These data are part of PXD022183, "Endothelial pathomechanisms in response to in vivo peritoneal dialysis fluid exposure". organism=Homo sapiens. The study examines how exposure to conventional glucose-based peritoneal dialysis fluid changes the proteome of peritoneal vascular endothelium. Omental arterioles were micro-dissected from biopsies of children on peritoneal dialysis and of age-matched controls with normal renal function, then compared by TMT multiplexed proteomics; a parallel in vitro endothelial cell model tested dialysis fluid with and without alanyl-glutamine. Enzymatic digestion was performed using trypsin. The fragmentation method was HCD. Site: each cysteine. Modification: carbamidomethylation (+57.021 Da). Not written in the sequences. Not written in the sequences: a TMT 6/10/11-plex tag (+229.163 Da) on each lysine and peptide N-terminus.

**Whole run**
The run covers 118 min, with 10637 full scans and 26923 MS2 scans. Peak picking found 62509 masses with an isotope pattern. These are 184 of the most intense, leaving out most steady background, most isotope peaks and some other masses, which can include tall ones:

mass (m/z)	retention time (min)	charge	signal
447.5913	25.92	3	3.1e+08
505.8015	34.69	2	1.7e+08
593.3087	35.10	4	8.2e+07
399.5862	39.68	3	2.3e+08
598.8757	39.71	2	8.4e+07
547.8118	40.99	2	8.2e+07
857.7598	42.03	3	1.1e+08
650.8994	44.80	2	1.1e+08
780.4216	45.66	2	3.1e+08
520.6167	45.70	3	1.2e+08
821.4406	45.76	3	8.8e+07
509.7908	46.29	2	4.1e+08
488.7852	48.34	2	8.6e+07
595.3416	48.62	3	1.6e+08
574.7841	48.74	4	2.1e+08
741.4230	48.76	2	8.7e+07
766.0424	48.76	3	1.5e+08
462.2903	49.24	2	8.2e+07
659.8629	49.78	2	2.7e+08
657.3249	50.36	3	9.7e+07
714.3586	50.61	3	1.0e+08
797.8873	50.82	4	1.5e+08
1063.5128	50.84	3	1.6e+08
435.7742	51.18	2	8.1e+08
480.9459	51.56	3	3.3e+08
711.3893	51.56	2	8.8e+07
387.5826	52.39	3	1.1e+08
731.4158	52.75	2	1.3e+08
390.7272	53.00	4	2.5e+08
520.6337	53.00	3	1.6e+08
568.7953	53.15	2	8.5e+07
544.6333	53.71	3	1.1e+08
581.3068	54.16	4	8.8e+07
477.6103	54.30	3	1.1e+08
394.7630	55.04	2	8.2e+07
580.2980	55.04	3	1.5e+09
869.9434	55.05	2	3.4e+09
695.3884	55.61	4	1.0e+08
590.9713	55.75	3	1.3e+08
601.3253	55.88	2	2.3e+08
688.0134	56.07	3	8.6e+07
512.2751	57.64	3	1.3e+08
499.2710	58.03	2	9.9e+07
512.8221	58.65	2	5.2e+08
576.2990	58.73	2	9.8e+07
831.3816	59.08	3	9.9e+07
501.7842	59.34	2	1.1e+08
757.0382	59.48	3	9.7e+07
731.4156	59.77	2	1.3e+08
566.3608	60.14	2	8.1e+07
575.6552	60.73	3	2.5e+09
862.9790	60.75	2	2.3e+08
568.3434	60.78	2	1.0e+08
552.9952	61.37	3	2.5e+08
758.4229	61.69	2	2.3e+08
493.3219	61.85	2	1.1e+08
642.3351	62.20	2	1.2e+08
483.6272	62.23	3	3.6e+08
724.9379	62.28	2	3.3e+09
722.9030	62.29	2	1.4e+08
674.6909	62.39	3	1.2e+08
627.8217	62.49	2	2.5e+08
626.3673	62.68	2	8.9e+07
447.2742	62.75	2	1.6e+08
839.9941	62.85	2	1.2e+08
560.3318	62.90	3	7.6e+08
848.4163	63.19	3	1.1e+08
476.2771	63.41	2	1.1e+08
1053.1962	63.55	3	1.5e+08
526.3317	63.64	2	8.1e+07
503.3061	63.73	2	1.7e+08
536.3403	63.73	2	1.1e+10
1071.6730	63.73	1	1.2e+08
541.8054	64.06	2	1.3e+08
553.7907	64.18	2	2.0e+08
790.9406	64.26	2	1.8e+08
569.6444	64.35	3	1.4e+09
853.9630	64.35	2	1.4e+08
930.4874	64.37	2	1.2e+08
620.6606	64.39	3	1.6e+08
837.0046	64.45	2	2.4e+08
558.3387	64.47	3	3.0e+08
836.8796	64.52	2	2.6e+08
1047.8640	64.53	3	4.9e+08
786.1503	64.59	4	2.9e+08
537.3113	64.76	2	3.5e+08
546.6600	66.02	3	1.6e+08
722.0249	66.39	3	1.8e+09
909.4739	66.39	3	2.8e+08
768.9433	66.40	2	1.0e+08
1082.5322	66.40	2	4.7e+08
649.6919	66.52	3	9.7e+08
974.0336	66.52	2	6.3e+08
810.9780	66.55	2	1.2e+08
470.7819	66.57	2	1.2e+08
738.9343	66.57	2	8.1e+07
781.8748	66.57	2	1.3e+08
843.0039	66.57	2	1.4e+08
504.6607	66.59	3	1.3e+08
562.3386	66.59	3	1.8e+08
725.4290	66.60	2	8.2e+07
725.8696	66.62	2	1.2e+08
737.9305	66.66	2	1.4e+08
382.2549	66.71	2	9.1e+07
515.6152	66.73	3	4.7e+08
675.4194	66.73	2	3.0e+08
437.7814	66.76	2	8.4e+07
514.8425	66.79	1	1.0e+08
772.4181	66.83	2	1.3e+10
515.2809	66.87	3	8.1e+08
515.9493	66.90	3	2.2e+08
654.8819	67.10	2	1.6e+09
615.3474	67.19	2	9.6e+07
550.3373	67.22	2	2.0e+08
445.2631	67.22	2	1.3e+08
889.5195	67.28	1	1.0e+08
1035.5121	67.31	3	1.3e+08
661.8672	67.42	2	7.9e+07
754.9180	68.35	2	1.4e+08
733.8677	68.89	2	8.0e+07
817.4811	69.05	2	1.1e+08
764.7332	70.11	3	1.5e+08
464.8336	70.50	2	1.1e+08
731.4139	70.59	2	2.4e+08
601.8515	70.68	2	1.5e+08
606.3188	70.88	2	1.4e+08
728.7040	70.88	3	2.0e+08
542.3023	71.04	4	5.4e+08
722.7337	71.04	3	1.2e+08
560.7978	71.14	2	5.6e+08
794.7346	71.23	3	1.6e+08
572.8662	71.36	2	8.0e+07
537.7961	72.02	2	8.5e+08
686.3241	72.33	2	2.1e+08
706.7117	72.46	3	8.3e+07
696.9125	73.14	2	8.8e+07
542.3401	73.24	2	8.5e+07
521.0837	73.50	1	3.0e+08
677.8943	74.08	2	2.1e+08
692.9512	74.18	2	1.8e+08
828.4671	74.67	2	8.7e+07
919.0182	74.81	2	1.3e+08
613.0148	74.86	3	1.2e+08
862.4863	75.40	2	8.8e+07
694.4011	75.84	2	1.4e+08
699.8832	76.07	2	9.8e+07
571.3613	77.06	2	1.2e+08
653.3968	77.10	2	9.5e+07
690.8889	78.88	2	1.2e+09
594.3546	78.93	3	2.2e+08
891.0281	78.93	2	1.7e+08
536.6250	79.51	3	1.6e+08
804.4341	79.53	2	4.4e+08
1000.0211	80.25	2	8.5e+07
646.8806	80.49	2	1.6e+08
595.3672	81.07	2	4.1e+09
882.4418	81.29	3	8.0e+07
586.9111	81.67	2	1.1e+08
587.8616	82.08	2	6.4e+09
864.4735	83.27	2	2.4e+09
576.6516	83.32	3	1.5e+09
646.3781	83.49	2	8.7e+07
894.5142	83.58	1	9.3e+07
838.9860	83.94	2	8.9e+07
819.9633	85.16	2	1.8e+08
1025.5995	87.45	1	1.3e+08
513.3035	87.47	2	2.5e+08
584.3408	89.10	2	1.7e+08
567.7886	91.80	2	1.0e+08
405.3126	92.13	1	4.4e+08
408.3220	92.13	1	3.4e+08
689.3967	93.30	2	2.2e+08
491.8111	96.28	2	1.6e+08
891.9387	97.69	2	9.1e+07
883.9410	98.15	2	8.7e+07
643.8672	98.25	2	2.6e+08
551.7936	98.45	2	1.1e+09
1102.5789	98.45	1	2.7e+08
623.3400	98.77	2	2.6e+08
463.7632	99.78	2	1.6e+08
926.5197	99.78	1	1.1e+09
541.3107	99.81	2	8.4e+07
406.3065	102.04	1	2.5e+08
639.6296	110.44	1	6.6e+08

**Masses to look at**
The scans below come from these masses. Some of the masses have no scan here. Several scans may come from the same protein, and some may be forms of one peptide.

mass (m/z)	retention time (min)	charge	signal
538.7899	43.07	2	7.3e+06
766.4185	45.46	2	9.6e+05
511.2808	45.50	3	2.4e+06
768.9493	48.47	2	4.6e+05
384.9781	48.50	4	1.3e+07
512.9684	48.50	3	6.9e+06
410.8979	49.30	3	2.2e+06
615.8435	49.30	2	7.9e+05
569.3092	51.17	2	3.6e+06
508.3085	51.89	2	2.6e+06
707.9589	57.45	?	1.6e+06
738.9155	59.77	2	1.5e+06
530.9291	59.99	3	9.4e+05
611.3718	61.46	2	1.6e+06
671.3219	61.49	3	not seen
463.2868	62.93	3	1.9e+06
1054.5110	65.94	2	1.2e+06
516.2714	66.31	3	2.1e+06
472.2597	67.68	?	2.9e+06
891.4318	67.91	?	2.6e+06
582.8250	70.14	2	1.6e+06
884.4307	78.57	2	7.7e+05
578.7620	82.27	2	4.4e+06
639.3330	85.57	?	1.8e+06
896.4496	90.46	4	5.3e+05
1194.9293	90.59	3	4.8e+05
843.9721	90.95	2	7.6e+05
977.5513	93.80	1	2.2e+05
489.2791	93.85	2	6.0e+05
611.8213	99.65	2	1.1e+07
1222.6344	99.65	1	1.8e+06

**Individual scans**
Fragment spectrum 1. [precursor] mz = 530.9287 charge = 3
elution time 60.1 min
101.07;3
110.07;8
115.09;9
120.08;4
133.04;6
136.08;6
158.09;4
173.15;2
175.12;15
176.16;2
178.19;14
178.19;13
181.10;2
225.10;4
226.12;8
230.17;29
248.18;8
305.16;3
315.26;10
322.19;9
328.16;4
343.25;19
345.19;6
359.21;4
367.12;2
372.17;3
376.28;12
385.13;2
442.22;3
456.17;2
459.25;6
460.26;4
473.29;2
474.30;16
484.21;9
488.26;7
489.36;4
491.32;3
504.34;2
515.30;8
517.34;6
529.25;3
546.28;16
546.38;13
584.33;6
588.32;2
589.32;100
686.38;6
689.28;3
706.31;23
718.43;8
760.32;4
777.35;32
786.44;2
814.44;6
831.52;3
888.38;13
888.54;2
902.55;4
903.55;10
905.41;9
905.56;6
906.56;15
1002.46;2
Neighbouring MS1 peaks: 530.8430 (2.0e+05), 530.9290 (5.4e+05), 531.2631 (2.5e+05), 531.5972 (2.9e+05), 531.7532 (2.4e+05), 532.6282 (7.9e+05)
Sequence: LMDPQACSHFR
P(correct): 99%
Source protein: Chymase (CMA1, P23946)
Peak labels:
175.12,y1
322.19,y2
459.25,y3
546.28,y4
706.31,y5
777.35,y6
905.41,y7
1002.46,y8
343.25,b1
474.30,b2
589.32,b3
686.38,b4
814.44,b5
158.09,y1-NH3
305.16,y2-NH3
442.22,y3-NH3
529.25,y4-NH3
689.28,y5-NH3
760.32,y6-NH3
888.38,y7-NH3
315.26,a1
786.44,a5
225.10,int(SH)
226.12,int(PQ)
367.12,int(CSH-H2O)
372.17,int(SHF)
385.13,int(CSH)
456.17,int(ACSH)
101.07,Imm-Q
110.07,Imm-H
120.08,Imm-F
133.04,Imm-C(cam)
230.17,whole tag

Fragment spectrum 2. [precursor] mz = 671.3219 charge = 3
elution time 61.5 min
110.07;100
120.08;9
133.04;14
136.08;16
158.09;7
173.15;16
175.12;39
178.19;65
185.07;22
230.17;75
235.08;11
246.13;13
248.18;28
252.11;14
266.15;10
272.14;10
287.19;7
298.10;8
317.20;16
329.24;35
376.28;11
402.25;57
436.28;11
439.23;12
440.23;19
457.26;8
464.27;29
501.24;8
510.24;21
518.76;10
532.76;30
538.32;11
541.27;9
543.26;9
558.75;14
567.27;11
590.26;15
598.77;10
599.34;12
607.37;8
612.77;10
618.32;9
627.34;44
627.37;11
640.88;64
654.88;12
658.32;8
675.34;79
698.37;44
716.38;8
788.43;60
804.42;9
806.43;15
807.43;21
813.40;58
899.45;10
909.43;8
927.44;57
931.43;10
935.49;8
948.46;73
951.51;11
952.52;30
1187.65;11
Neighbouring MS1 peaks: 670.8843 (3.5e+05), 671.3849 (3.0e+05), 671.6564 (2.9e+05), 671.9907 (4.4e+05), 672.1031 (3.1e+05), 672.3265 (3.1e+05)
Sequence: SFYAN(+0.98)NHCIGTDLNR
P(correct): 95%
Source protein: Carboxypeptidase B2 (CPB2, Q96IY4)
Peak labels:
175.12,y1
402.25,y3
618.32,y5
675.34,y6
788.43,y7
948.46,y8
543.26,y9(2+)
317.20,b1
464.27,b2
627.34,b3
698.37,b4
813.40,b5
927.44,b6
532.76,b7(2+)
612.77,b8(2+)
158.09,y1-NH3
272.14,y2-NH3
658.32,y6-NH3
931.43,y8-NH3
909.43,b6-H2O
436.28,a2
599.34,a3
899.45,a6
252.11,int(NH)
298.10,int(HC)
110.07,Imm-H
120.08,Imm-F
133.04,Imm-C(cam)
136.08,Imm-Y
230.17,whole tag

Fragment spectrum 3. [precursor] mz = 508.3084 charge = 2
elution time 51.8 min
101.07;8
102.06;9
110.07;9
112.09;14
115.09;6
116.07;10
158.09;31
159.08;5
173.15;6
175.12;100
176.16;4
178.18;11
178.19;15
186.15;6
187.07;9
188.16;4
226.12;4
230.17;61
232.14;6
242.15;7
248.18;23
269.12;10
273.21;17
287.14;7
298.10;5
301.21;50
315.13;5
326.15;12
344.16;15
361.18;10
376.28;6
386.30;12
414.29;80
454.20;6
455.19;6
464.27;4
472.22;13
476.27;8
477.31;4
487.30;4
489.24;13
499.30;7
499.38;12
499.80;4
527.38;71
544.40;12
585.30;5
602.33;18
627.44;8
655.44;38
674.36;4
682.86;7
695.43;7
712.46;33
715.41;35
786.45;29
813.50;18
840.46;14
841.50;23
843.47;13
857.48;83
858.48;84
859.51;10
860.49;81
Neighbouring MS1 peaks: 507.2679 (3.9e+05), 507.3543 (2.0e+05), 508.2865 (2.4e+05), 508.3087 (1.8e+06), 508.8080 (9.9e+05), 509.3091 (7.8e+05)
Sequence: ALLQGER
P(correct): 99%
Source protein: Pleckstrin homology-like domain family B member 1 (PHLDB1, Q86UU1)
Peak labels:
175.12,y1
361.18,y3
489.24,y4
602.33,y5
715.41,y6
301.21,b1
414.29,b2
527.38,b3
655.44,b4
712.46,b5
841.50,b6
158.09,y1-NH3
287.14,y2-NH3
344.16,y3-NH3
472.22,y4-NH3
585.30,y5-NH3
695.43,b5-NH3
273.21,a1
386.30,a2
499.38,a3
627.44,a4
813.50,a6
499.30,precursor-H2O(2+)
499.80,precursor-NH3(2+)
159.08,int(GE-CO)
187.07,int(GE)
242.15,int(LQ)
315.13,int(QGE)
101.07,Imm-Q
102.06,Imm-E
112.09,Imm-R-NH3
230.17,whole tag

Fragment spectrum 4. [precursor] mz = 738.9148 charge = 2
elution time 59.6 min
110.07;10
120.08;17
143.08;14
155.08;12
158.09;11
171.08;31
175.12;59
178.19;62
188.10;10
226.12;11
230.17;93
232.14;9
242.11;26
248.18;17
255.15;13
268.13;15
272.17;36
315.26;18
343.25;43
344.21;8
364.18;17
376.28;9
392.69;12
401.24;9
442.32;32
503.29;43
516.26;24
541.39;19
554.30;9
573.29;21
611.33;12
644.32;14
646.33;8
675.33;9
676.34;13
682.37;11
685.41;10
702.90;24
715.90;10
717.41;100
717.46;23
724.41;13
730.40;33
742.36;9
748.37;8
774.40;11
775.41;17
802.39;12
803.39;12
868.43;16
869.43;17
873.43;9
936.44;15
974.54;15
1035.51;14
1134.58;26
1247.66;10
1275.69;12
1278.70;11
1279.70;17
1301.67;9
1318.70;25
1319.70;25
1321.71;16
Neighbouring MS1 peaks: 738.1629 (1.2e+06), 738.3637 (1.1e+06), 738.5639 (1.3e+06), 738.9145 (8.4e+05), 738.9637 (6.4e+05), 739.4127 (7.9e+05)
Sequence: LVVSGSSDNTIR
P(correct): 90%
Source protein: F-box/WD repeat-containing protein 1A (BTRC, Q9Y297) (or a close relative)
Peak labels:
175.12,y1
503.29,y4
936.44,y9
1035.51,y10
1134.58,y11
343.25,b1
442.32,b2
541.39,b3
974.54,b8
158.09,y1-NH3
315.26,a1
730.40,precursor-NH3(2+)
230.17,whole tag

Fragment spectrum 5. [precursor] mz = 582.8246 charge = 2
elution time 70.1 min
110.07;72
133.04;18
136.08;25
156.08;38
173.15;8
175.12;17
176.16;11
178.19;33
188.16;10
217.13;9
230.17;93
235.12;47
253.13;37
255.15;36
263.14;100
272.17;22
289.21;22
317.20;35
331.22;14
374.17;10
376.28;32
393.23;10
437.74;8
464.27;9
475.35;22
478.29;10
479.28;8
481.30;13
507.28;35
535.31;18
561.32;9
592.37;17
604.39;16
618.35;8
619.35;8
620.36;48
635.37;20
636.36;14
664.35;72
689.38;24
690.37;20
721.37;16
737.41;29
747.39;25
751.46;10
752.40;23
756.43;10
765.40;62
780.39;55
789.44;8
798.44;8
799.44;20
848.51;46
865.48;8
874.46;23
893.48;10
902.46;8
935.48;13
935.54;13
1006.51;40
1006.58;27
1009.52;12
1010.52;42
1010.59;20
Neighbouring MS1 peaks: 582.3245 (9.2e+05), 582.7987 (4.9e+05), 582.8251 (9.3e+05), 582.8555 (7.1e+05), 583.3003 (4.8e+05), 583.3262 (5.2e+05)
Sequence: GGYLCIPR
P(correct): 98%
Source protein: Fibulin-5 (FBLN5, Q9UBX5) (or a close relative)
Peak labels:
175.12,y1
272.17,y2
507.28,b3
620.36,b4
780.39,b5
893.48,b6
255.15,y2-NH3
479.28,a3
592.37,a4
752.40,a5
865.48,a6
133.04,Imm-C(cam)
136.08,Imm-Y
230.17,whole tag

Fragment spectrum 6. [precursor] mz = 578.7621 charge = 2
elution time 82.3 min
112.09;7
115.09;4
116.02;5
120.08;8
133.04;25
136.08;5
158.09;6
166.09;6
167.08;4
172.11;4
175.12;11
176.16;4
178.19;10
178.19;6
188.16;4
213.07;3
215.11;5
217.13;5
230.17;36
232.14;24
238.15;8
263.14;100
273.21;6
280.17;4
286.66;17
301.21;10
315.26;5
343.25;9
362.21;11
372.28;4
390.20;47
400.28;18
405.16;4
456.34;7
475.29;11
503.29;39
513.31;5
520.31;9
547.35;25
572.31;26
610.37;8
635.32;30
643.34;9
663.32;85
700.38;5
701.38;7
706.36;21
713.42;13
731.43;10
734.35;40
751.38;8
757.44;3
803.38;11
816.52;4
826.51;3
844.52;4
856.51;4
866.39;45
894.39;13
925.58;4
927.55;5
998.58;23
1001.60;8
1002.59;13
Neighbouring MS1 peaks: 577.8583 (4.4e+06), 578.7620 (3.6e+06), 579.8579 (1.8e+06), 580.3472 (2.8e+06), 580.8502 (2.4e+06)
Sequence: CLCACPF
P(correct): 98%
Source protein: Complement component C9 (C9, P02748)
Peak labels:
166.09,y1
263.14,y2
390.20,b1
503.29,b2
663.32,b3
734.35,b4
894.39,b5
405.16,y3-H2O
362.21,a1
475.29,a2
635.32,a3
706.36,a4
866.39,a5
120.08,Imm-F
133.04,Imm-C(cam)
230.17,whole tag

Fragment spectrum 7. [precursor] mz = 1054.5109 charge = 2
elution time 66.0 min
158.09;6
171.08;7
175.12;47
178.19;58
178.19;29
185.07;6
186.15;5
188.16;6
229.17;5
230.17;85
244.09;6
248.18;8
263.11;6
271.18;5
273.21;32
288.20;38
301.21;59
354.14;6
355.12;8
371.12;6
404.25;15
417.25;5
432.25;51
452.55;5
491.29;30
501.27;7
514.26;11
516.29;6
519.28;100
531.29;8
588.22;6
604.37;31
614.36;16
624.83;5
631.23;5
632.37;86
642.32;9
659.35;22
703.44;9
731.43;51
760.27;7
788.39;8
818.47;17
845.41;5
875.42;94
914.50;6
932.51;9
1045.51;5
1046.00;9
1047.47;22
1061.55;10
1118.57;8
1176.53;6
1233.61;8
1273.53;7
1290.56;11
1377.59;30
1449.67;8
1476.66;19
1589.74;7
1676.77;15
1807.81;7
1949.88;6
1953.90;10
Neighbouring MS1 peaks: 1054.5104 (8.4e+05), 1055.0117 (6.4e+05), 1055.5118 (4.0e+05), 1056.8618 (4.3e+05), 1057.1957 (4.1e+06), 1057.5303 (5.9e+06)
Sequence: AMSLVSNEGDSEQNEIR
P(correct): 99%
Source protein: Inositol 1,4,5-trisphosphate-gated calcium channel ITPR2 (ITPR2, Q14571)
Peak labels:
175.12,y1
288.20,y2
417.25,y3
531.29,y4
659.35,y5
788.39,y6
875.42,y7
1047.47,y9
1176.53,y10
1290.56,y11
1377.59,y12
1476.66,y13
1589.74,y14
1676.77,y15
1807.81,y16
301.21,b1
432.25,b2
519.28,b3
632.37,b4
731.43,b5
818.47,b6
932.51,b7
1061.55,b8
1118.57,b9
1233.61,b10
1449.67,b12
158.09,y1-NH3
271.18,y2-NH3
514.26,y4-NH3
642.32,y5-NH3
1273.53,y11-NH3
501.27,b3-H2O
614.36,b4-H2O
914.50,b7-H2O
273.21,a1
404.25,a2
491.29,a3
604.37,a4
703.44,a5
1045.51,precursor-H2O(2+)
1046.00,precursor-NH3(2+)
244.09,int(NE)
230.17,whole tag

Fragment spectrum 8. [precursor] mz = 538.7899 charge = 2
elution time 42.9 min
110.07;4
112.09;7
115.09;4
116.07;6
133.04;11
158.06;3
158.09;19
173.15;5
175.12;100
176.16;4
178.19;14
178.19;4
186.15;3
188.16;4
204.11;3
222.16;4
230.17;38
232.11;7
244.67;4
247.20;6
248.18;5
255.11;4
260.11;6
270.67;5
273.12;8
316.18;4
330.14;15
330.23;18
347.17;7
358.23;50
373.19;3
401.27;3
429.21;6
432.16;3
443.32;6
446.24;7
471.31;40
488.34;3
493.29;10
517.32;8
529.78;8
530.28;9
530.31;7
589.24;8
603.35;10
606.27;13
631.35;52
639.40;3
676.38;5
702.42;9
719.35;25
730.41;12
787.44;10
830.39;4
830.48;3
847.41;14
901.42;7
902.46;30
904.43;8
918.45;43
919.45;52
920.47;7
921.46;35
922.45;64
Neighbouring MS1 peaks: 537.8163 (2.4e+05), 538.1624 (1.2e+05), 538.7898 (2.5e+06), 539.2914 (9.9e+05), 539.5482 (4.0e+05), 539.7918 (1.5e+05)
Sequence: QICVGDR
P(correct): 99%
Source protein: Cathepsin G (CTSG, P08311)
Peak labels:
175.12,y1
347.17,y3
446.24,y4
606.27,y5
719.35,y6
358.23,b1
471.31,b2
631.35,b3
730.41,b4
787.44,b5
902.46,b6
158.09,y1-NH3
273.12,y2-NH3
330.14,y3-NH3
429.21,y4-NH3
589.24,y5-NH3
330.23,a1
443.32,a2
603.35,a3
702.42,a4
529.78,precursor-H2O(2+)
530.28,precursor-NH3(2+)
232.11,int(CV-CO)
260.11,int(CV)
373.19,int(ICV)
432.16,int(CVGD)
112.09,Imm-R-NH3
133.04,Imm-C(cam)
230.17,whole tag

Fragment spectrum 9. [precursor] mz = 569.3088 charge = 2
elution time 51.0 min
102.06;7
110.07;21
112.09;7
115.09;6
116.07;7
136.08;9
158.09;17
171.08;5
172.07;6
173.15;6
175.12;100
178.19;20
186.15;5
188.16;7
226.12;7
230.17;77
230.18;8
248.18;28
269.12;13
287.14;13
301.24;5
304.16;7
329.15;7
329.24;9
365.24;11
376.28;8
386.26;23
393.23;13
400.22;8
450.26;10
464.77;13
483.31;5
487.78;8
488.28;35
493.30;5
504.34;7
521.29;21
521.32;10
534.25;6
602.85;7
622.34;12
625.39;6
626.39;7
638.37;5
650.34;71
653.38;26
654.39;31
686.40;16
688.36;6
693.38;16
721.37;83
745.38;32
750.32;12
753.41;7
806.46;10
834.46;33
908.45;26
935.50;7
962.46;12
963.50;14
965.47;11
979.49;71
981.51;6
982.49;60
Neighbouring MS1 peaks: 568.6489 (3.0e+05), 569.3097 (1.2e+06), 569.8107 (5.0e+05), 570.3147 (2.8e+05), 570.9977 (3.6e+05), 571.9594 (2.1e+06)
Sequence: YGAEALER
P(correct): 99%
Source protein: Hemoglobin subunit alpha (HBA1, P69905) (or a close relative)
Peak labels:
175.12,y1
304.16,y2
488.28,y4
688.36,y6
745.38,y7
393.23,b1
450.26,b2
521.29,b3
650.34,b4
721.37,b5
834.46,b6
963.50,b7
158.09,y1-NH3
287.14,y2-NH3
400.22,y3-NH3
365.24,a1
493.30,a3
622.34,a4
693.38,a5
806.46,a6
935.50,a7
329.15,int(GAEA)
102.06,Imm-E
112.09,Imm-R-NH3
136.08,Imm-Y
230.17,whole tag

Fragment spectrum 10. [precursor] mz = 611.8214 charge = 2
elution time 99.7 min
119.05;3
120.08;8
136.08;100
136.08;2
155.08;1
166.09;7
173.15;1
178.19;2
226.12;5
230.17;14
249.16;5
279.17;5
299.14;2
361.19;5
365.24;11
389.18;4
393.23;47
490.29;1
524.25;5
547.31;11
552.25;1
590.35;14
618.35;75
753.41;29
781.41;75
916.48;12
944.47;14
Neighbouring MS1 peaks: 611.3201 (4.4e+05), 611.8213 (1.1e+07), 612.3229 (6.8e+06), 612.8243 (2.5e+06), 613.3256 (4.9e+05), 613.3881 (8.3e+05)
Sequence: YPGAYYIF
P(correct): 99%
Source protein: Fibulin-5 (FBLN5, Q9UBX5)
Peak labels:
166.09,y1
279.17,y2
393.23,b1
490.29,b2
547.31,b3
618.35,b4
781.41,b5
944.47,b6
365.24,a1
590.35,a4
753.41,a5
916.48,a6
155.08,int(PG)
226.12,int(PGA)
389.18,int(PGAY)
552.25,int(PGAYY)
120.08,Imm-F
136.08,Imm-Y
230.17,whole tag

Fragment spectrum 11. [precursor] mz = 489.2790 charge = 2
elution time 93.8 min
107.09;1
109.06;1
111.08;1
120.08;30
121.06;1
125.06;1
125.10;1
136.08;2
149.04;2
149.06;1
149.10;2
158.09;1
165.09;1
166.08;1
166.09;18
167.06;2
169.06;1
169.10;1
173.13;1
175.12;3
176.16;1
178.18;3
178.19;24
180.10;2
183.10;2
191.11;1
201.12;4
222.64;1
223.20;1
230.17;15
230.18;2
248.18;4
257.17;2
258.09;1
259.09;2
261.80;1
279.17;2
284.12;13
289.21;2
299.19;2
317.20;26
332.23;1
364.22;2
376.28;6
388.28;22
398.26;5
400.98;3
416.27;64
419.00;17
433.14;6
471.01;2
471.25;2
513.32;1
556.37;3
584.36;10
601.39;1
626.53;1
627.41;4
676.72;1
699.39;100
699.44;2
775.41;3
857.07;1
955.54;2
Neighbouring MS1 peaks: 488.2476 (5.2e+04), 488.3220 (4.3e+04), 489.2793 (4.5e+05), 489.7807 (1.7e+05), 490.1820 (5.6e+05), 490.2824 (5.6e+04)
Sequence: SVPADIF
P(correct): 98%
Source protein: Fibulin-5 (FBLN5, Q9UBX5)
Peak labels:
166.09,y1
279.17,y2
317.20,b1
416.27,b2
513.32,b3
584.36,b4
699.39,b5
398.26,b2-H2O
289.21,a1
388.28,a2
556.37,a4
169.10,int(PA)
284.12,int(PAD)
120.08,Imm-F
230.17,whole tag

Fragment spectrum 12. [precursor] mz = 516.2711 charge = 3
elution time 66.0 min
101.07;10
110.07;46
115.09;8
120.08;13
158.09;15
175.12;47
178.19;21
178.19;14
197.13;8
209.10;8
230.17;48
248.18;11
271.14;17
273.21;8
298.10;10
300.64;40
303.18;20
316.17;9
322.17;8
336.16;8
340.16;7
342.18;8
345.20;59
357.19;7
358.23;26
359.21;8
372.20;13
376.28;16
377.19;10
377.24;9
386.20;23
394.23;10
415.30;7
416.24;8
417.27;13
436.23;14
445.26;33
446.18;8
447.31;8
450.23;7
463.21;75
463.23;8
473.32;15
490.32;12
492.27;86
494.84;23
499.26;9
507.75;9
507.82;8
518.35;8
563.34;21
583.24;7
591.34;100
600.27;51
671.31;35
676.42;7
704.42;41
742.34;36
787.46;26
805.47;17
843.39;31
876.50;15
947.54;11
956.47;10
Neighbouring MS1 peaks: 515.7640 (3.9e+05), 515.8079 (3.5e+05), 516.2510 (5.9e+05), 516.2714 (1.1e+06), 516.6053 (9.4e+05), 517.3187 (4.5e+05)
Sequence: N(+0.98)FVLTAAHCAGR
P(correct): 99%
Source protein: Chymase (CMA1, P23946)
Peak labels:
175.12,y1
303.18,y3
463.21,y4
600.27,y5
300.64,y5(2+)
671.31,y6
336.16,y6(2+)
742.34,y7
843.39,y8
956.47,y9
345.20,b1
492.27,b2
591.34,b3
704.42,b4
805.47,b5
876.50,b6
947.54,b7
158.09,y1-NH3
446.18,y4-NH3
583.24,y5-NH3
787.46,b5-H2O
563.34,a3
676.42,a4
209.10,int(AH)
298.10,int(HC)
110.07,Imm-H
120.08,Imm-F
230.17,whole tag

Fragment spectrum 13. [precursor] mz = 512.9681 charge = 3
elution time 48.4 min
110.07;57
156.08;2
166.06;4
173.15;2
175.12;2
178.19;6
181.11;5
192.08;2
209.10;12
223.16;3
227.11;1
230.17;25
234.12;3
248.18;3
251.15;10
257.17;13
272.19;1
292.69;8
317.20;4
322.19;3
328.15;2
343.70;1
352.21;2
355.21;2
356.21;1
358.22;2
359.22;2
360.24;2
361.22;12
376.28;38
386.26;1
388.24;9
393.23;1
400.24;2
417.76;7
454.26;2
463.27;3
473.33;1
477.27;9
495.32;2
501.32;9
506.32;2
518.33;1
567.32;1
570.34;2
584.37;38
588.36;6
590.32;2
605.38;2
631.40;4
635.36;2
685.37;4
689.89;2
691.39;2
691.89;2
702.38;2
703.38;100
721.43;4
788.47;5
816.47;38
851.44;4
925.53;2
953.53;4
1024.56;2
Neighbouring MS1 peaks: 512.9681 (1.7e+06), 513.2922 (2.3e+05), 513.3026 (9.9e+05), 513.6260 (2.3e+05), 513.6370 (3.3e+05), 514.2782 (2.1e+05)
Sequence: SALSDLHAHK
P(correct): 99%
Source protein: Hemoglobin subunit alpha (HBA1, P69905) (or a close relative)
Peak labels:
376.28,y1
257.17,y2(2+)
584.37,y3
292.69,y3(2+)
721.43,y4
361.22,y4(2+)
417.76,y5(2+)
317.20,b1
388.24,b2
501.32,b3
588.36,b4
703.38,b5
816.47,b6
953.53,b7
477.27,b7(2+)
1024.56,b8
495.32,y2-H2O
570.34,b4-H2O
685.37,b5-H2O
360.24,a2
473.33,a3
788.47,a6
925.53,a7
181.11,int(HA-CO)
209.10,int(HA)
223.16,int(LH-CO)
251.15,int(LH)
322.19,int(LHA)
110.07,Imm-H
230.17,whole tag

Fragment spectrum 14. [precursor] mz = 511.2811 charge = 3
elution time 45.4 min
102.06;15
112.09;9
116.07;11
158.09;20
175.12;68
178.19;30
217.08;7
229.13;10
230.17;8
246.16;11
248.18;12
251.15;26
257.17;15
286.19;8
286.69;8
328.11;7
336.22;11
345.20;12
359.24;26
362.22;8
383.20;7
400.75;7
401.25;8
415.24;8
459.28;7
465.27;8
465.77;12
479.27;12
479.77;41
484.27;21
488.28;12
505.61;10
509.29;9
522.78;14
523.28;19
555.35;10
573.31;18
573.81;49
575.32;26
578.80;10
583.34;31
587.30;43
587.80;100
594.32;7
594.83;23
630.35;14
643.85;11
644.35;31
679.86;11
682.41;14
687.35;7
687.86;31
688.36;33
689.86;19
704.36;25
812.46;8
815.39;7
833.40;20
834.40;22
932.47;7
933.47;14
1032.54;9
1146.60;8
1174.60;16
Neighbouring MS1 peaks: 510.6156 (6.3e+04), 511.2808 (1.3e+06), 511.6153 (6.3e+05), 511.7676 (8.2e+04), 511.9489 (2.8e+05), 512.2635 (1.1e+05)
Sequence: DRVVEESELAR
P(correct): 99%
Source protein: Complement component C9 (C9, P02748)
Peak labels:
175.12,y1
246.16,y2
359.24,y3
488.28,y4
575.32,y5
704.36,y6
833.40,y7
932.47,y8
594.32,y10(2+)
345.20,b1
251.15,b2(2+)
479.27,b6(2+)
522.78,b7(2+)
587.30,b8(2+)
643.85,b9(2+)
158.09,y1-NH3
229.13,y2-NH3
815.39,y7-H2O
484.27,b2-NH3
583.34,b3-NH3
682.41,b4-NH3
102.06,Imm-E
112.09,Imm-R-NH3
230.17,whole tag

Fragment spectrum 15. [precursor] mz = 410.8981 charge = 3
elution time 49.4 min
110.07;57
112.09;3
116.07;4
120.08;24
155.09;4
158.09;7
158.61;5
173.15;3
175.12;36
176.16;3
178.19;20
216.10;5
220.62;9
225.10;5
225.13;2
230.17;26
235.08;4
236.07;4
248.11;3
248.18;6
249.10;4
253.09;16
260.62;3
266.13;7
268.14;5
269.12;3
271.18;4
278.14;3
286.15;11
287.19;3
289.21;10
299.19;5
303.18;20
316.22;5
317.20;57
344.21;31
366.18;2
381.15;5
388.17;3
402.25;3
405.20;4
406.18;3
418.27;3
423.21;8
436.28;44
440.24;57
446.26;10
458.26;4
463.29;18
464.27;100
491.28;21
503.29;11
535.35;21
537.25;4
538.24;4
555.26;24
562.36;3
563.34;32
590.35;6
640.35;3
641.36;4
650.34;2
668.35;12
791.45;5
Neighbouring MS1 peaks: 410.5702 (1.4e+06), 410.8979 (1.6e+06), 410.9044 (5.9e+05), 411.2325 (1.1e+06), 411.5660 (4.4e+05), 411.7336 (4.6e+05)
Sequence: SFVIDHQR
P(correct): 99%
Source protein: Serine palmitoyltransferase 1 (SPTLC1, O15269)
Peak labels:
175.12,y1
303.18,y2
440.24,y3
220.62,y3(2+)
555.26,y4
278.14,y4(2+)
668.35,y5
317.20,b1
464.27,b2
563.34,b3
791.45,b5
158.09,y1-NH3
286.15,y2-NH3
423.21,y3-NH3
537.25,y4-H2O
538.24,y4-NH3
650.34,y5-H2O
446.26,b2-H2O
289.21,a1
436.28,a2
535.35,a3
225.10,int(DH-CO)
253.09,int(DH)
266.13,int(HQ)
366.18,int(IDH)
381.15,int(DHQ)
110.07,Imm-H
112.09,Imm-R-NH3
120.08,Imm-F
230.17,whole tag

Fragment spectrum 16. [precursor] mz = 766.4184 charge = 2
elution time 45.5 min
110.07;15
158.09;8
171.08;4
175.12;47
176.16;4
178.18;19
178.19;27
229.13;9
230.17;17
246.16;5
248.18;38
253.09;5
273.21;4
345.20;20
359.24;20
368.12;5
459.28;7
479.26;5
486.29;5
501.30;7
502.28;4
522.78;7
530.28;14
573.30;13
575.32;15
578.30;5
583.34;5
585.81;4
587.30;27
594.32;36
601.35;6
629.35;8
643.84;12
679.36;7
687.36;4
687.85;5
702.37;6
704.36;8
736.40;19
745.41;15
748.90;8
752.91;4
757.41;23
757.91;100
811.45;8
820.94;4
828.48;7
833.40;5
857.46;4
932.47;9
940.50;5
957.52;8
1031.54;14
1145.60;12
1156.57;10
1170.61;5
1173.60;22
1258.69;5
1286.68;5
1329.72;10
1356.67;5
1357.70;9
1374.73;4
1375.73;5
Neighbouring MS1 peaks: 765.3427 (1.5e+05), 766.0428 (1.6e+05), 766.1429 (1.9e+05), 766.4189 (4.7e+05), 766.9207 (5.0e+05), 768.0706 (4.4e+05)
The same neutral mass as scan 14, at another charge and at about the same time. The peaks in common include that scan's y1, y2, y3, y5, y6, y7, y8 and y10(2+).
Sequence: DRVVEESELAR
P(correct): 99%
Source protein: Complement component C9 (C9, P02748)
Peak labels:
175.12,y1
246.16,y2
359.24,y3
575.32,y5
704.36,y6
833.40,y7
932.47,y8
1031.54,y9
594.32,y10(2+)
345.20,b1
501.30,b2
828.48,b5
957.52,b6
479.26,b6(2+)
522.78,b7(2+)
1173.60,b8
587.30,b8(2+)
1286.68,b9
643.84,b9(2+)
679.36,b10(2+)
158.09,y1-NH3
229.13,y2-NH3
1170.61,y10-NH3
585.81,y10-NH3(2+)
583.34,b3-NH3
811.45,b5-NH3
940.50,b6-NH3
1156.57,b8-NH3
578.30,b8-H2O(2+)
1145.60,a8
1258.69,a9
757.41,precursor-H2O(2+)
757.91,precursor-NH3(2+)
230.17,whole tag

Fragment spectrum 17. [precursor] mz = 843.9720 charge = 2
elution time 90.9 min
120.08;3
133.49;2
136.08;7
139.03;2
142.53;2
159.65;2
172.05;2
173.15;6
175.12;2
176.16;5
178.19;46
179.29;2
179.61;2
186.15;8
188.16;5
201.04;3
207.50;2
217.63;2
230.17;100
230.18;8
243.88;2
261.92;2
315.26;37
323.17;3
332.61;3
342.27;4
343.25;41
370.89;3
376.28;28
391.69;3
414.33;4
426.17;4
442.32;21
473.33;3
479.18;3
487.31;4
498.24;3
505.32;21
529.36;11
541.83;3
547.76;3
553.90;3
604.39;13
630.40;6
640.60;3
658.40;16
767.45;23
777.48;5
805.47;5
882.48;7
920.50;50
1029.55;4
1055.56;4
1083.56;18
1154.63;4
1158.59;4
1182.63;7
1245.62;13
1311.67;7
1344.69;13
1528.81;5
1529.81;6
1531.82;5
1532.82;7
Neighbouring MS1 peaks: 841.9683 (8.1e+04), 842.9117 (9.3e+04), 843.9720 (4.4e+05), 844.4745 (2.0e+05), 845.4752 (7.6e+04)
Sequence: IVSEFDYVEK
P(correct): 99%
Source protein: Aminopeptidase N (ANPEP, P15144)
Peak labels:
376.28,y1
505.32,y2
604.39,y3
767.45,y4
882.48,y5
1029.55,y6
1158.59,y7
1245.62,y8
1344.69,y9
343.25,b1
442.32,b2
529.36,b3
658.40,b4
805.47,b5
920.50,b6
1083.56,b7
1182.63,b8
1311.67,b9
487.31,y2-H2O
315.26,a1
414.33,a2
630.40,a4
777.48,a5
1055.56,a7
1154.63,a8
426.17,int(FDY)
479.18,int(SEFD)
120.08,Imm-F
136.08,Imm-Y
230.17,whole tag

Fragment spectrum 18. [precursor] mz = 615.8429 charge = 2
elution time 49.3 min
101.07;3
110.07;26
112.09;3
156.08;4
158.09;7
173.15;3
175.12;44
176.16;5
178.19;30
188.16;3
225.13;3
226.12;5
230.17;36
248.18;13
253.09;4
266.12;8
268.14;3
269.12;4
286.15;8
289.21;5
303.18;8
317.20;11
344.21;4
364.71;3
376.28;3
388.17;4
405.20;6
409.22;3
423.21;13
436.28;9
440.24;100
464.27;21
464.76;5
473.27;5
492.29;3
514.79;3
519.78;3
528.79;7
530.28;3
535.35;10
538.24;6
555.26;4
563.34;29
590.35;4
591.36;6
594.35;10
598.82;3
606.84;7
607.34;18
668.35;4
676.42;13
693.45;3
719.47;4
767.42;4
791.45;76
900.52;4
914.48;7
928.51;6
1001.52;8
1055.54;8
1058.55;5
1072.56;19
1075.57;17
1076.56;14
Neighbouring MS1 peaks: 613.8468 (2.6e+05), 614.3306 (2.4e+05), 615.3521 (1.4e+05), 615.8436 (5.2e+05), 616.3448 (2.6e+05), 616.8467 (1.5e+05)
The same neutral mass as scan 15, in a different charge state and at about the same time. The peaks in common include that scan's b2, b3, b5, y1, y2, y3, y4 and y5.
Sequence: SFVIDHQR
P(correct): 99%
Source protein: Serine palmitoyltransferase 1 (SPTLC1, O15269)
Peak labels:
175.12,y1
303.18,y2
440.24,y3
555.26,y4
668.35,y5
767.42,y6
914.48,y7
317.20,b1
464.27,b2
563.34,b3
676.42,b4
791.45,b5
928.51,b6
464.76,b6(2+)
528.79,b7(2+)
158.09,y1-NH3
286.15,y2-NH3
423.21,y3-NH3
538.24,y4-NH3
519.78,b7-H2O(2+)
289.21,a1
436.28,a2
535.35,a3
900.52,a6
606.84,precursor-H2O(2+)
253.09,int(DH)
266.12,int(HQ)
101.07,Imm-Q
110.07,Imm-H
112.09,Imm-R-NH3
230.17,whole tag

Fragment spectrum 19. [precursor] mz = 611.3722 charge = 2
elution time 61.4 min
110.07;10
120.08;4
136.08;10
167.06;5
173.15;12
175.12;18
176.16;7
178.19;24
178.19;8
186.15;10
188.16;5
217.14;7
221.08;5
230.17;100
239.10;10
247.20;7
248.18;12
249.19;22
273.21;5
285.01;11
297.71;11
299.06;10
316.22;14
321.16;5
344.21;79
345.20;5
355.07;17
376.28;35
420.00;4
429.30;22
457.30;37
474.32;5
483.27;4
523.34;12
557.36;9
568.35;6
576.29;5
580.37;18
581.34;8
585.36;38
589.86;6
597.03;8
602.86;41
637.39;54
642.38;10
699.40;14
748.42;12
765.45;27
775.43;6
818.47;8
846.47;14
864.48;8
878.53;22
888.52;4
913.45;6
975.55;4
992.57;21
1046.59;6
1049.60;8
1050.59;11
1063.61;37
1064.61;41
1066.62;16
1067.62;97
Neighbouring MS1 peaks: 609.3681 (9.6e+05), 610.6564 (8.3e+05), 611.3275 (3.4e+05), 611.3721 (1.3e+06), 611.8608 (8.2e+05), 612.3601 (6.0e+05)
Sequence: NLQGGFK
P(correct): 99%
Source protein: Fibulin-5 (FBLN5, Q9UBX5)
Peak labels:
376.28,y1
523.34,y2
580.37,y3
637.39,y4
765.45,y5
878.53,y6
344.21,b1
457.30,b2
585.36,b3
642.38,b4
699.40,b5
846.47,b6
748.42,y5-NH3
316.22,a1
429.30,a2
557.36,a3
818.47,a6
602.86,precursor-NH3(2+)
120.08,Imm-F
230.17,whole tag

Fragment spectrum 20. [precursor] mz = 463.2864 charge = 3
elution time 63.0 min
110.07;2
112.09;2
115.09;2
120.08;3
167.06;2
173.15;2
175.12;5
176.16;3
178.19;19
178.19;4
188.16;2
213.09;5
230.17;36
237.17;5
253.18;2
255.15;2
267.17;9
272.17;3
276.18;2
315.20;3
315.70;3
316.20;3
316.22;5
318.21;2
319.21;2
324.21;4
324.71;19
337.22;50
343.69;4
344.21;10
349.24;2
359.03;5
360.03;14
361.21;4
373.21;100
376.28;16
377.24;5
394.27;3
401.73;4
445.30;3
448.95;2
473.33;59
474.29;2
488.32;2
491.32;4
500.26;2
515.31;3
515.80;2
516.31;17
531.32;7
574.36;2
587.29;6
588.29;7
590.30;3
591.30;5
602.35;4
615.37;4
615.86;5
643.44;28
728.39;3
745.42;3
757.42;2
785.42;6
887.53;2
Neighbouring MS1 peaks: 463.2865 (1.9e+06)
Sequence: FRPDGLPK
P(correct): 99%
Source protein: Serum amyloid A-4 protein (SAA4, P35542)
Peak labels:
376.28,y1
473.33,y2
237.17,y2(2+)
643.44,y4
377.24,b1
267.17,b2(2+)
315.70,b3(2+)
745.42,b4
373.21,b4(2+)
401.73,b5(2+)
516.31,b2-NH3
728.39,b4-NH3
785.42,b5-NH3
349.24,a1
213.09,int(PD)
112.09,Imm-R-NH3
120.08,Imm-F
230.17,whole tag

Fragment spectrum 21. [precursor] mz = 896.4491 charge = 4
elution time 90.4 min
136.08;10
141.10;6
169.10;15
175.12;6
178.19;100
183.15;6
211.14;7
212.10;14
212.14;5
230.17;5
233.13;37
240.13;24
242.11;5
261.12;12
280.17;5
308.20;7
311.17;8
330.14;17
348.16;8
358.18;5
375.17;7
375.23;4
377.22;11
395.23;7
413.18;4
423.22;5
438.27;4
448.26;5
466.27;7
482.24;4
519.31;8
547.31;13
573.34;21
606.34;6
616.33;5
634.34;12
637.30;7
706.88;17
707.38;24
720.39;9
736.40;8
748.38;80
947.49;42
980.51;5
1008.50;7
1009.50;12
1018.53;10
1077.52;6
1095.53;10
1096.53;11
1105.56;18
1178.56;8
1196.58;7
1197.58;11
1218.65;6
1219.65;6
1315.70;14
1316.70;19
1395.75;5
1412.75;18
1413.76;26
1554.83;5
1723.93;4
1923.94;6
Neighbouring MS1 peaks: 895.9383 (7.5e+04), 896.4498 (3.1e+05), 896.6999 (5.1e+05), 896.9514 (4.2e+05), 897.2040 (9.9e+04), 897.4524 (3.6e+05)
Sequence: GPYSNPYSTPYSGPYPAAAPPLSAPNYPTISR
P(correct): 99%
Source protein: Fibulin-5 (FBLN5, Q9UBX5)
Peak labels:
175.12,y1
375.23,y3
573.34,y5
736.40,y6
947.49,y8
1018.53,y9
1105.56,y10
1218.65,y11
1315.70,y12
1412.75,y13
706.88,y13(2+)
1554.83,y15
547.31,b3
634.34,b4
748.38,b5
1008.50,b7
1095.53,b8
1196.58,b9
616.33,b4-H2O
1077.52,b8-H2O
1178.56,b9-H2O
519.31,a3
606.34,a4
720.39,a5
980.51,a7
141.10,int(PA-CO)
169.10,int(PA)
183.15,int(PL-CO)
211.14,int(PL)
212.10,int(NP)
233.13,int(PY-CO)
240.13,int(PAA)
242.11,int(SGP)
261.12,int(PY)
308.20,int(PPL)
311.17,int(PAAA)
330.14,int(PYS-H2O)
348.16,int(PYS)
358.18,int(PYP)
375.17,int(NPY)
395.23,int(PPLS)
466.27,int(PPLSA)
136.08,Imm-Y
230.17,whole tag
707.38,y13(2+)+i
1096.53,b8+i
1219.65,y11+i
1316.70,y12+i
1413.76,y13+i

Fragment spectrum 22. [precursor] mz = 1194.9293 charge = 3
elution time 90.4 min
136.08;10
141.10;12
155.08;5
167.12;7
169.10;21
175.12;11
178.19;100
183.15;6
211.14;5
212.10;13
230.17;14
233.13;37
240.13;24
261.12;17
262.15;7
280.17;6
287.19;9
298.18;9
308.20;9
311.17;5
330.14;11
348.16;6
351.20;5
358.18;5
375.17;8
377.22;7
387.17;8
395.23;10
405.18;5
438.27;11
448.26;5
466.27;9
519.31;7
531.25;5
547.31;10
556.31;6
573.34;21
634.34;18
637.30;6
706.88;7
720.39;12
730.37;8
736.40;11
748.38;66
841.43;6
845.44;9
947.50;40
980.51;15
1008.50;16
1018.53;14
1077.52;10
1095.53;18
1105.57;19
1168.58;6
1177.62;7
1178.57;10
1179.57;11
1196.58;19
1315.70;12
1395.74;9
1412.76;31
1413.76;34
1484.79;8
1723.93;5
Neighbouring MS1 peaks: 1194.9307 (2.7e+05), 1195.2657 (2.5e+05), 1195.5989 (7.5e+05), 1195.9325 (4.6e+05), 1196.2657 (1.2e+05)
Same neutral mass as scan 21, at another charge and at about the same time. Recurring here: that scan's y5, y6, y8, y9, y10, y12, y13 and y13(2+).
Sequence: GPYSNPYSTPYSGPYPAAAPPLSAPNYPTISR
P(correct): 99%
Source protein: Fibulin-5 (FBLN5, Q9UBX5)
Peak labels:
175.12,y1
262.15,y2
573.34,y5
736.40,y6
947.50,y8
1018.53,y9
1105.57,y10
1315.70,y12
1412.76,y13
706.88,y13(2+)
287.19,b1
547.31,b3
634.34,b4
748.38,b5
845.44,b6
1008.50,b7
1095.53,b8
1196.58,b9
556.31,y5-NH3
730.37,b5-H2O
1077.52,b8-H2O
1178.57,b9-H2O
519.31,a3
720.39,a5
980.51,a7
1168.58,a9
141.10,int(PA-CO)
155.08,int(GP)
169.10,int(PA)
183.15,int(PL-CO)
211.14,int(PL)
212.10,int(NP)
233.13,int(PY-CO)
240.13,int(PAA)
261.12,int(PY)
280.17,int(PLS-H2O)
298.18,int(PLS)
308.20,int(PPL)
311.17,int(PAAA)
330.14,int(PYS-H2O)
348.16,int(PYS)
358.18,int(PYP)
375.17,int(NPY)
395.23,int(PPLS)
405.18,int(PYSG)
466.27,int(PPLSA)
136.08,Imm-Y
230.17,whole tag
1179.57,b9-H2O+i
1413.76,y13+i

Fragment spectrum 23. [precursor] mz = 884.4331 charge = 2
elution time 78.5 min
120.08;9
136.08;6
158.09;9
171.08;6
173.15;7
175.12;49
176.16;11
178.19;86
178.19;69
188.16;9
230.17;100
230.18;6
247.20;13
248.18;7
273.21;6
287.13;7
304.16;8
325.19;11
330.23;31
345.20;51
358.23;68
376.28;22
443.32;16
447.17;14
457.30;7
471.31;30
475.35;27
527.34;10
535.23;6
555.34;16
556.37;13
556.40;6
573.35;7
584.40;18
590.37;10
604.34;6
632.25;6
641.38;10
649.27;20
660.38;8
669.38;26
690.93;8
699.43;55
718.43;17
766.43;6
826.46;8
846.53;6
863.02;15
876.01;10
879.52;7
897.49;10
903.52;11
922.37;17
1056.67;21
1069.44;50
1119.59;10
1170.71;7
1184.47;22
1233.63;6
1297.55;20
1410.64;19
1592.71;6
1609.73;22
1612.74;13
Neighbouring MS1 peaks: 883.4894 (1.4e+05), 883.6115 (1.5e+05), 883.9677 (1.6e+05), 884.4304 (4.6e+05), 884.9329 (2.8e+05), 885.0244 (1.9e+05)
Sequence: QLLDFGSENACER
P(correct): 99%
Source protein: [Pyruvate dehydrogenase (acetyl-transferring)] kinase isozyme 4, mitochondrial (PDK4, Q16654)
Peak labels:
175.12,y1
304.16,y2
535.23,y4
649.27,y5
922.37,y8
1069.44,y9
1184.47,y10
1297.55,y11
1410.64,y12
358.23,b1
471.31,b2
584.40,b3
699.43,b4
903.52,b6
1119.59,b8
1233.63,b9
158.09,y1-NH3
287.13,y2-NH3
447.17,y3-NH3
632.25,y5-NH3
330.23,a1
443.32,a2
556.40,a3
120.08,Imm-F
230.17,whole tag

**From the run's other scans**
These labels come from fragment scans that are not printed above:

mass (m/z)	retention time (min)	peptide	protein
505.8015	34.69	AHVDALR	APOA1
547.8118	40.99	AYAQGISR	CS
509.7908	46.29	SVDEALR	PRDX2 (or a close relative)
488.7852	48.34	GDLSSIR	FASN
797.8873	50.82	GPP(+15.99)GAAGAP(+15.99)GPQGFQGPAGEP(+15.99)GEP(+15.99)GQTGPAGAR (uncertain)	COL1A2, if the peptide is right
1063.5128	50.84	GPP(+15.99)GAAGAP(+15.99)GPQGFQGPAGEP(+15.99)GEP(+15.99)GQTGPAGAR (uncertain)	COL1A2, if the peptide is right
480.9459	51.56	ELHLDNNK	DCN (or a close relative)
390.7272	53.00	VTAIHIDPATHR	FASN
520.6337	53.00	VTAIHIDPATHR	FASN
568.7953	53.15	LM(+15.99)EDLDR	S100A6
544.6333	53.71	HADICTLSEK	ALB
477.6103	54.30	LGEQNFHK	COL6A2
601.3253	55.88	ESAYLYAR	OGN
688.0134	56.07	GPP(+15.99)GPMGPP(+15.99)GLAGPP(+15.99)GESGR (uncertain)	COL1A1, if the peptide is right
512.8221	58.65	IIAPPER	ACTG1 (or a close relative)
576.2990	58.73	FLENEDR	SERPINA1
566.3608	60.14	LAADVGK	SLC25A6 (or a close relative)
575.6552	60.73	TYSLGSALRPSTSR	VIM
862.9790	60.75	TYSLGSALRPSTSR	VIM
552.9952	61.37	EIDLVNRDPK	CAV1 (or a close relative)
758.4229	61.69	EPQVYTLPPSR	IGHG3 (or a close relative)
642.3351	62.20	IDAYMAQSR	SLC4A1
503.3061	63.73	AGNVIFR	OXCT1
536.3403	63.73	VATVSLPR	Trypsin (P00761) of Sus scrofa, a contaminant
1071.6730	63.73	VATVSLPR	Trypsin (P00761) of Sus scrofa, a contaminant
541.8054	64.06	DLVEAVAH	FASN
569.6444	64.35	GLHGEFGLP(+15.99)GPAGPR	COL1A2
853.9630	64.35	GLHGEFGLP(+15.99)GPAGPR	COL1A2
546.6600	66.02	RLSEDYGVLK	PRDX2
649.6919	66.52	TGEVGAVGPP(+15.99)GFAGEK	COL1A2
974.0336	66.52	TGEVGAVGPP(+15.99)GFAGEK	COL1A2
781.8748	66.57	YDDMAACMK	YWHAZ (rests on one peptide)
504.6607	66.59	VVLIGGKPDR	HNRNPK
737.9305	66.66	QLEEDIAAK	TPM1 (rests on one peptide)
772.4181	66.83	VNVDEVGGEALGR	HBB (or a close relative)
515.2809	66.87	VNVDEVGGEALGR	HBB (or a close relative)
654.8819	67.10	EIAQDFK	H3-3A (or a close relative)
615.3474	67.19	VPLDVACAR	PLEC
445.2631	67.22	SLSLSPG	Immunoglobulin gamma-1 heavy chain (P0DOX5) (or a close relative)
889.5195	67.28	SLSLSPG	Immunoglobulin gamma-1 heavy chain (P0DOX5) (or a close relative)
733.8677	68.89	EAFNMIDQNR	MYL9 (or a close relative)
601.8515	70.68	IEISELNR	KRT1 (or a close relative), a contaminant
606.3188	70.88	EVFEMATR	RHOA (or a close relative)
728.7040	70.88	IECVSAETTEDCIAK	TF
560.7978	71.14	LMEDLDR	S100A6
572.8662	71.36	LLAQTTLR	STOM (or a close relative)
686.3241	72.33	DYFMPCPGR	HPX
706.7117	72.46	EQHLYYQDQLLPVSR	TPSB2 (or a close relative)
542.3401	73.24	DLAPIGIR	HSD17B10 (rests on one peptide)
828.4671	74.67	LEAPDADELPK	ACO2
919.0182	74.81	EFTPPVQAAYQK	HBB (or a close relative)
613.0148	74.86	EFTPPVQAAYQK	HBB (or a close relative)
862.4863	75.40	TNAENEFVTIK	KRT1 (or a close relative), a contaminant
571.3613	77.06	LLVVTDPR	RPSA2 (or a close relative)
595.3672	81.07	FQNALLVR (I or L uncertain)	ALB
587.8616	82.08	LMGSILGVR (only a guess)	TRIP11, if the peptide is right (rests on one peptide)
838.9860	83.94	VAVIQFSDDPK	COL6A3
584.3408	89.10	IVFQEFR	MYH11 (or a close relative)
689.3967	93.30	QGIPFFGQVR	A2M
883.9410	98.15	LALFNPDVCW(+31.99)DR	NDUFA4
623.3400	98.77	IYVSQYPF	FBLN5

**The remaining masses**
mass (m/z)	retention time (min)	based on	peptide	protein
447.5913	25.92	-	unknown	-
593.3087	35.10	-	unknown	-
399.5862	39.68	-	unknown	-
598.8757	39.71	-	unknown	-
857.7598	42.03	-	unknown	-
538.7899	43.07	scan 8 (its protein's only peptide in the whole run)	QICVGDR	CTSG (rests on one peptide)
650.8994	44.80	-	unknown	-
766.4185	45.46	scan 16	DRVVEESELAR	C9
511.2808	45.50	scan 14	DRVVEESELAR	C9
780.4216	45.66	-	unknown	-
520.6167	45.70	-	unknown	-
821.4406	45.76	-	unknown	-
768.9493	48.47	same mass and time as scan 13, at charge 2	SALSDLHAHK	HBA1 (or a close relative)
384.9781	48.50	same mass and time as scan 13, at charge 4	SALSDLHAHK	HBA1 (or a close relative)
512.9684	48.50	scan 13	SALSDLHAHK	HBA1 (or a close relative)
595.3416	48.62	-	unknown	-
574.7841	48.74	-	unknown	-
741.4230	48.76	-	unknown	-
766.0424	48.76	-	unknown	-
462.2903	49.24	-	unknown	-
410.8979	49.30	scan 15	SFVIDHQR	SPTLC1
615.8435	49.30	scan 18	SFVIDHQR	SPTLC1
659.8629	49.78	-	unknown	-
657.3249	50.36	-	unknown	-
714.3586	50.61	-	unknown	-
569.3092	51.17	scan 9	YGAEALER	HBA1 (or a close relative)
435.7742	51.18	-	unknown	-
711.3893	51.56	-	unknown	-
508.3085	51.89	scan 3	ALLQGER	PHLDB1
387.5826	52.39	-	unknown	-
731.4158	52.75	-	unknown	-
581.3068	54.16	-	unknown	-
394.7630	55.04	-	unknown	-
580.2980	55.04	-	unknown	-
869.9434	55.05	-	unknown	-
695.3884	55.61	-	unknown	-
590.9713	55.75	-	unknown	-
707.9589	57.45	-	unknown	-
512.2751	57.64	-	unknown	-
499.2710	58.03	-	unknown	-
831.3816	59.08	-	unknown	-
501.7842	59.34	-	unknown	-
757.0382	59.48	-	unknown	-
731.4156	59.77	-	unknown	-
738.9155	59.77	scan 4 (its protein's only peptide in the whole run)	LVVSGSSDNTIR	BTRC (or a close relative) (rests on one peptide)
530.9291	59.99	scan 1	LMDPQACSHFR	CMA1
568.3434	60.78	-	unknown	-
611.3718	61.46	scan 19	NLQGGFK	FBLN5
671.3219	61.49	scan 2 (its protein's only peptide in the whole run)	SFYAN(+0.98)NHCIGTDLNR	CPB2 (rests on one peptide)
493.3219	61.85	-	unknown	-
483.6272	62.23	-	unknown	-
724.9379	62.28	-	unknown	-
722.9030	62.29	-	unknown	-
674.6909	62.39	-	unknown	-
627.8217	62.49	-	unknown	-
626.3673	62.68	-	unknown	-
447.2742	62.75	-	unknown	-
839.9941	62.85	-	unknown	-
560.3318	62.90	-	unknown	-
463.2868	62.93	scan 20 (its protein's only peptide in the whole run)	FRPDGLPK	SAA4 (rests on one peptide)
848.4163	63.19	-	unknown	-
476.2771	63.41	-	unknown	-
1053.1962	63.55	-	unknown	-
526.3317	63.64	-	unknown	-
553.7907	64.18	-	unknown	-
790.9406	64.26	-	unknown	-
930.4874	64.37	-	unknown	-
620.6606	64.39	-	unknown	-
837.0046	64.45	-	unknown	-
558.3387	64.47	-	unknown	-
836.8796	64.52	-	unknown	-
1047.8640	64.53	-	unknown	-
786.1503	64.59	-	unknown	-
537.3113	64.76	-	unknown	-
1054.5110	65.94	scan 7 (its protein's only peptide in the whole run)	AMSLVSNEGDSEQNEIR	ITPR2 (rests on one peptide)
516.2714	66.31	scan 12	N(+0.98)FVLTAAHCAGR	CMA1
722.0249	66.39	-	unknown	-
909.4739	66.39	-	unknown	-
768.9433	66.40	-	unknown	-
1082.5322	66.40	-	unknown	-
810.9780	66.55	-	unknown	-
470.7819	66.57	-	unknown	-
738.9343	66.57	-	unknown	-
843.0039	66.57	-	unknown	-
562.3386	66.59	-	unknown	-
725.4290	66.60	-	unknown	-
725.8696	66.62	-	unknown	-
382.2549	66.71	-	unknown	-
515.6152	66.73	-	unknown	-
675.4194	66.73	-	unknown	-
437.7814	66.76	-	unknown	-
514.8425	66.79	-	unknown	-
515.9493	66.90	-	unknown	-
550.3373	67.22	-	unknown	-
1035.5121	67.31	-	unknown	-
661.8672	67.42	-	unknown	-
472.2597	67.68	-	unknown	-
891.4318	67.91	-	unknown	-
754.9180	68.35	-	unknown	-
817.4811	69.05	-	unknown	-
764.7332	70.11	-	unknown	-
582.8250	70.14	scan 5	GGYLCIPR	FBLN5 (or a close relative)
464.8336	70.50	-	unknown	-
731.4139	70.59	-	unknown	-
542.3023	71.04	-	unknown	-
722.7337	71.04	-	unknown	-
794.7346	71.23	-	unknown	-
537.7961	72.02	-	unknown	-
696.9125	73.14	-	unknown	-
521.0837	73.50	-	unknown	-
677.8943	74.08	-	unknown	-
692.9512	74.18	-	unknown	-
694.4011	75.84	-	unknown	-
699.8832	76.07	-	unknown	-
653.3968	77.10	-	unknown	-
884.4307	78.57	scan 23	QLLDFGSENACER	PDK4
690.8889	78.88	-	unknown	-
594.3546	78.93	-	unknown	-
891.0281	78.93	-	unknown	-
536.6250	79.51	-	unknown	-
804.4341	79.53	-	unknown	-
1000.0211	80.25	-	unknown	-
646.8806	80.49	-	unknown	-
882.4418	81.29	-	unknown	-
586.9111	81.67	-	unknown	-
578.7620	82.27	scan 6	CLCACPF	C9
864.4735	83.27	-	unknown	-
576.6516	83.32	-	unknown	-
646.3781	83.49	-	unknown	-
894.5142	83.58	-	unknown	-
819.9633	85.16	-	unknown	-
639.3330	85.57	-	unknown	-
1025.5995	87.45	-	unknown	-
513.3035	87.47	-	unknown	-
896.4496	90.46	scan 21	GPYSNPYSTPYSGPYPAAAPPLSAPNYPTISR	FBLN5
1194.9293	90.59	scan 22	GPYSNPYSTPYSGPYPAAAPPLSAPNYPTISR	FBLN5
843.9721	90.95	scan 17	IVSEFDYVEK	ANPEP
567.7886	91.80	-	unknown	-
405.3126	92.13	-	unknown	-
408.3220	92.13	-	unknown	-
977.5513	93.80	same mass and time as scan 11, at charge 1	SVPADIF	FBLN5
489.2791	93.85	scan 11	SVPADIF	FBLN5
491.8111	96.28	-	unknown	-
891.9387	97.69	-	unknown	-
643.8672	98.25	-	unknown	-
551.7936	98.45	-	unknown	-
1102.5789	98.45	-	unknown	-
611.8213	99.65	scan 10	YPGAYYIF	FBLN5
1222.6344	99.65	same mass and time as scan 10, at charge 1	YPGAYYIF	FBLN5
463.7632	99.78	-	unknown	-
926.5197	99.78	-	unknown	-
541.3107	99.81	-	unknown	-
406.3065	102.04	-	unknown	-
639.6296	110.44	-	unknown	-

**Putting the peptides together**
- Scans 1 and 12: 2 peptides of Chymase (CMA1, P23946). These scans cover residues 59-70 and 169-179 of its 247 residues.
- Scans 5, 10, 11, 19, 21 and 22: 5 peptides of Fibulin-5 (FBLN5, Q9UBX5). These scans cover residues 64-71, 78-109, 307-313, 360-366 and 374-381 of its 448 residues. 1 of the peptides could also come from a close relative.
- Scans 6, 14 and 16: 2 peptides of Complement component C9 (C9, P02748). These scans cover residues 144-154 and 526-532 of its 559 residues.
- Scans 9 and 13: 2 peptides of Hemoglobin subunit alpha (HBA1, P69905). These scans cover residues 25-32 and 82-91 of its 142 residues.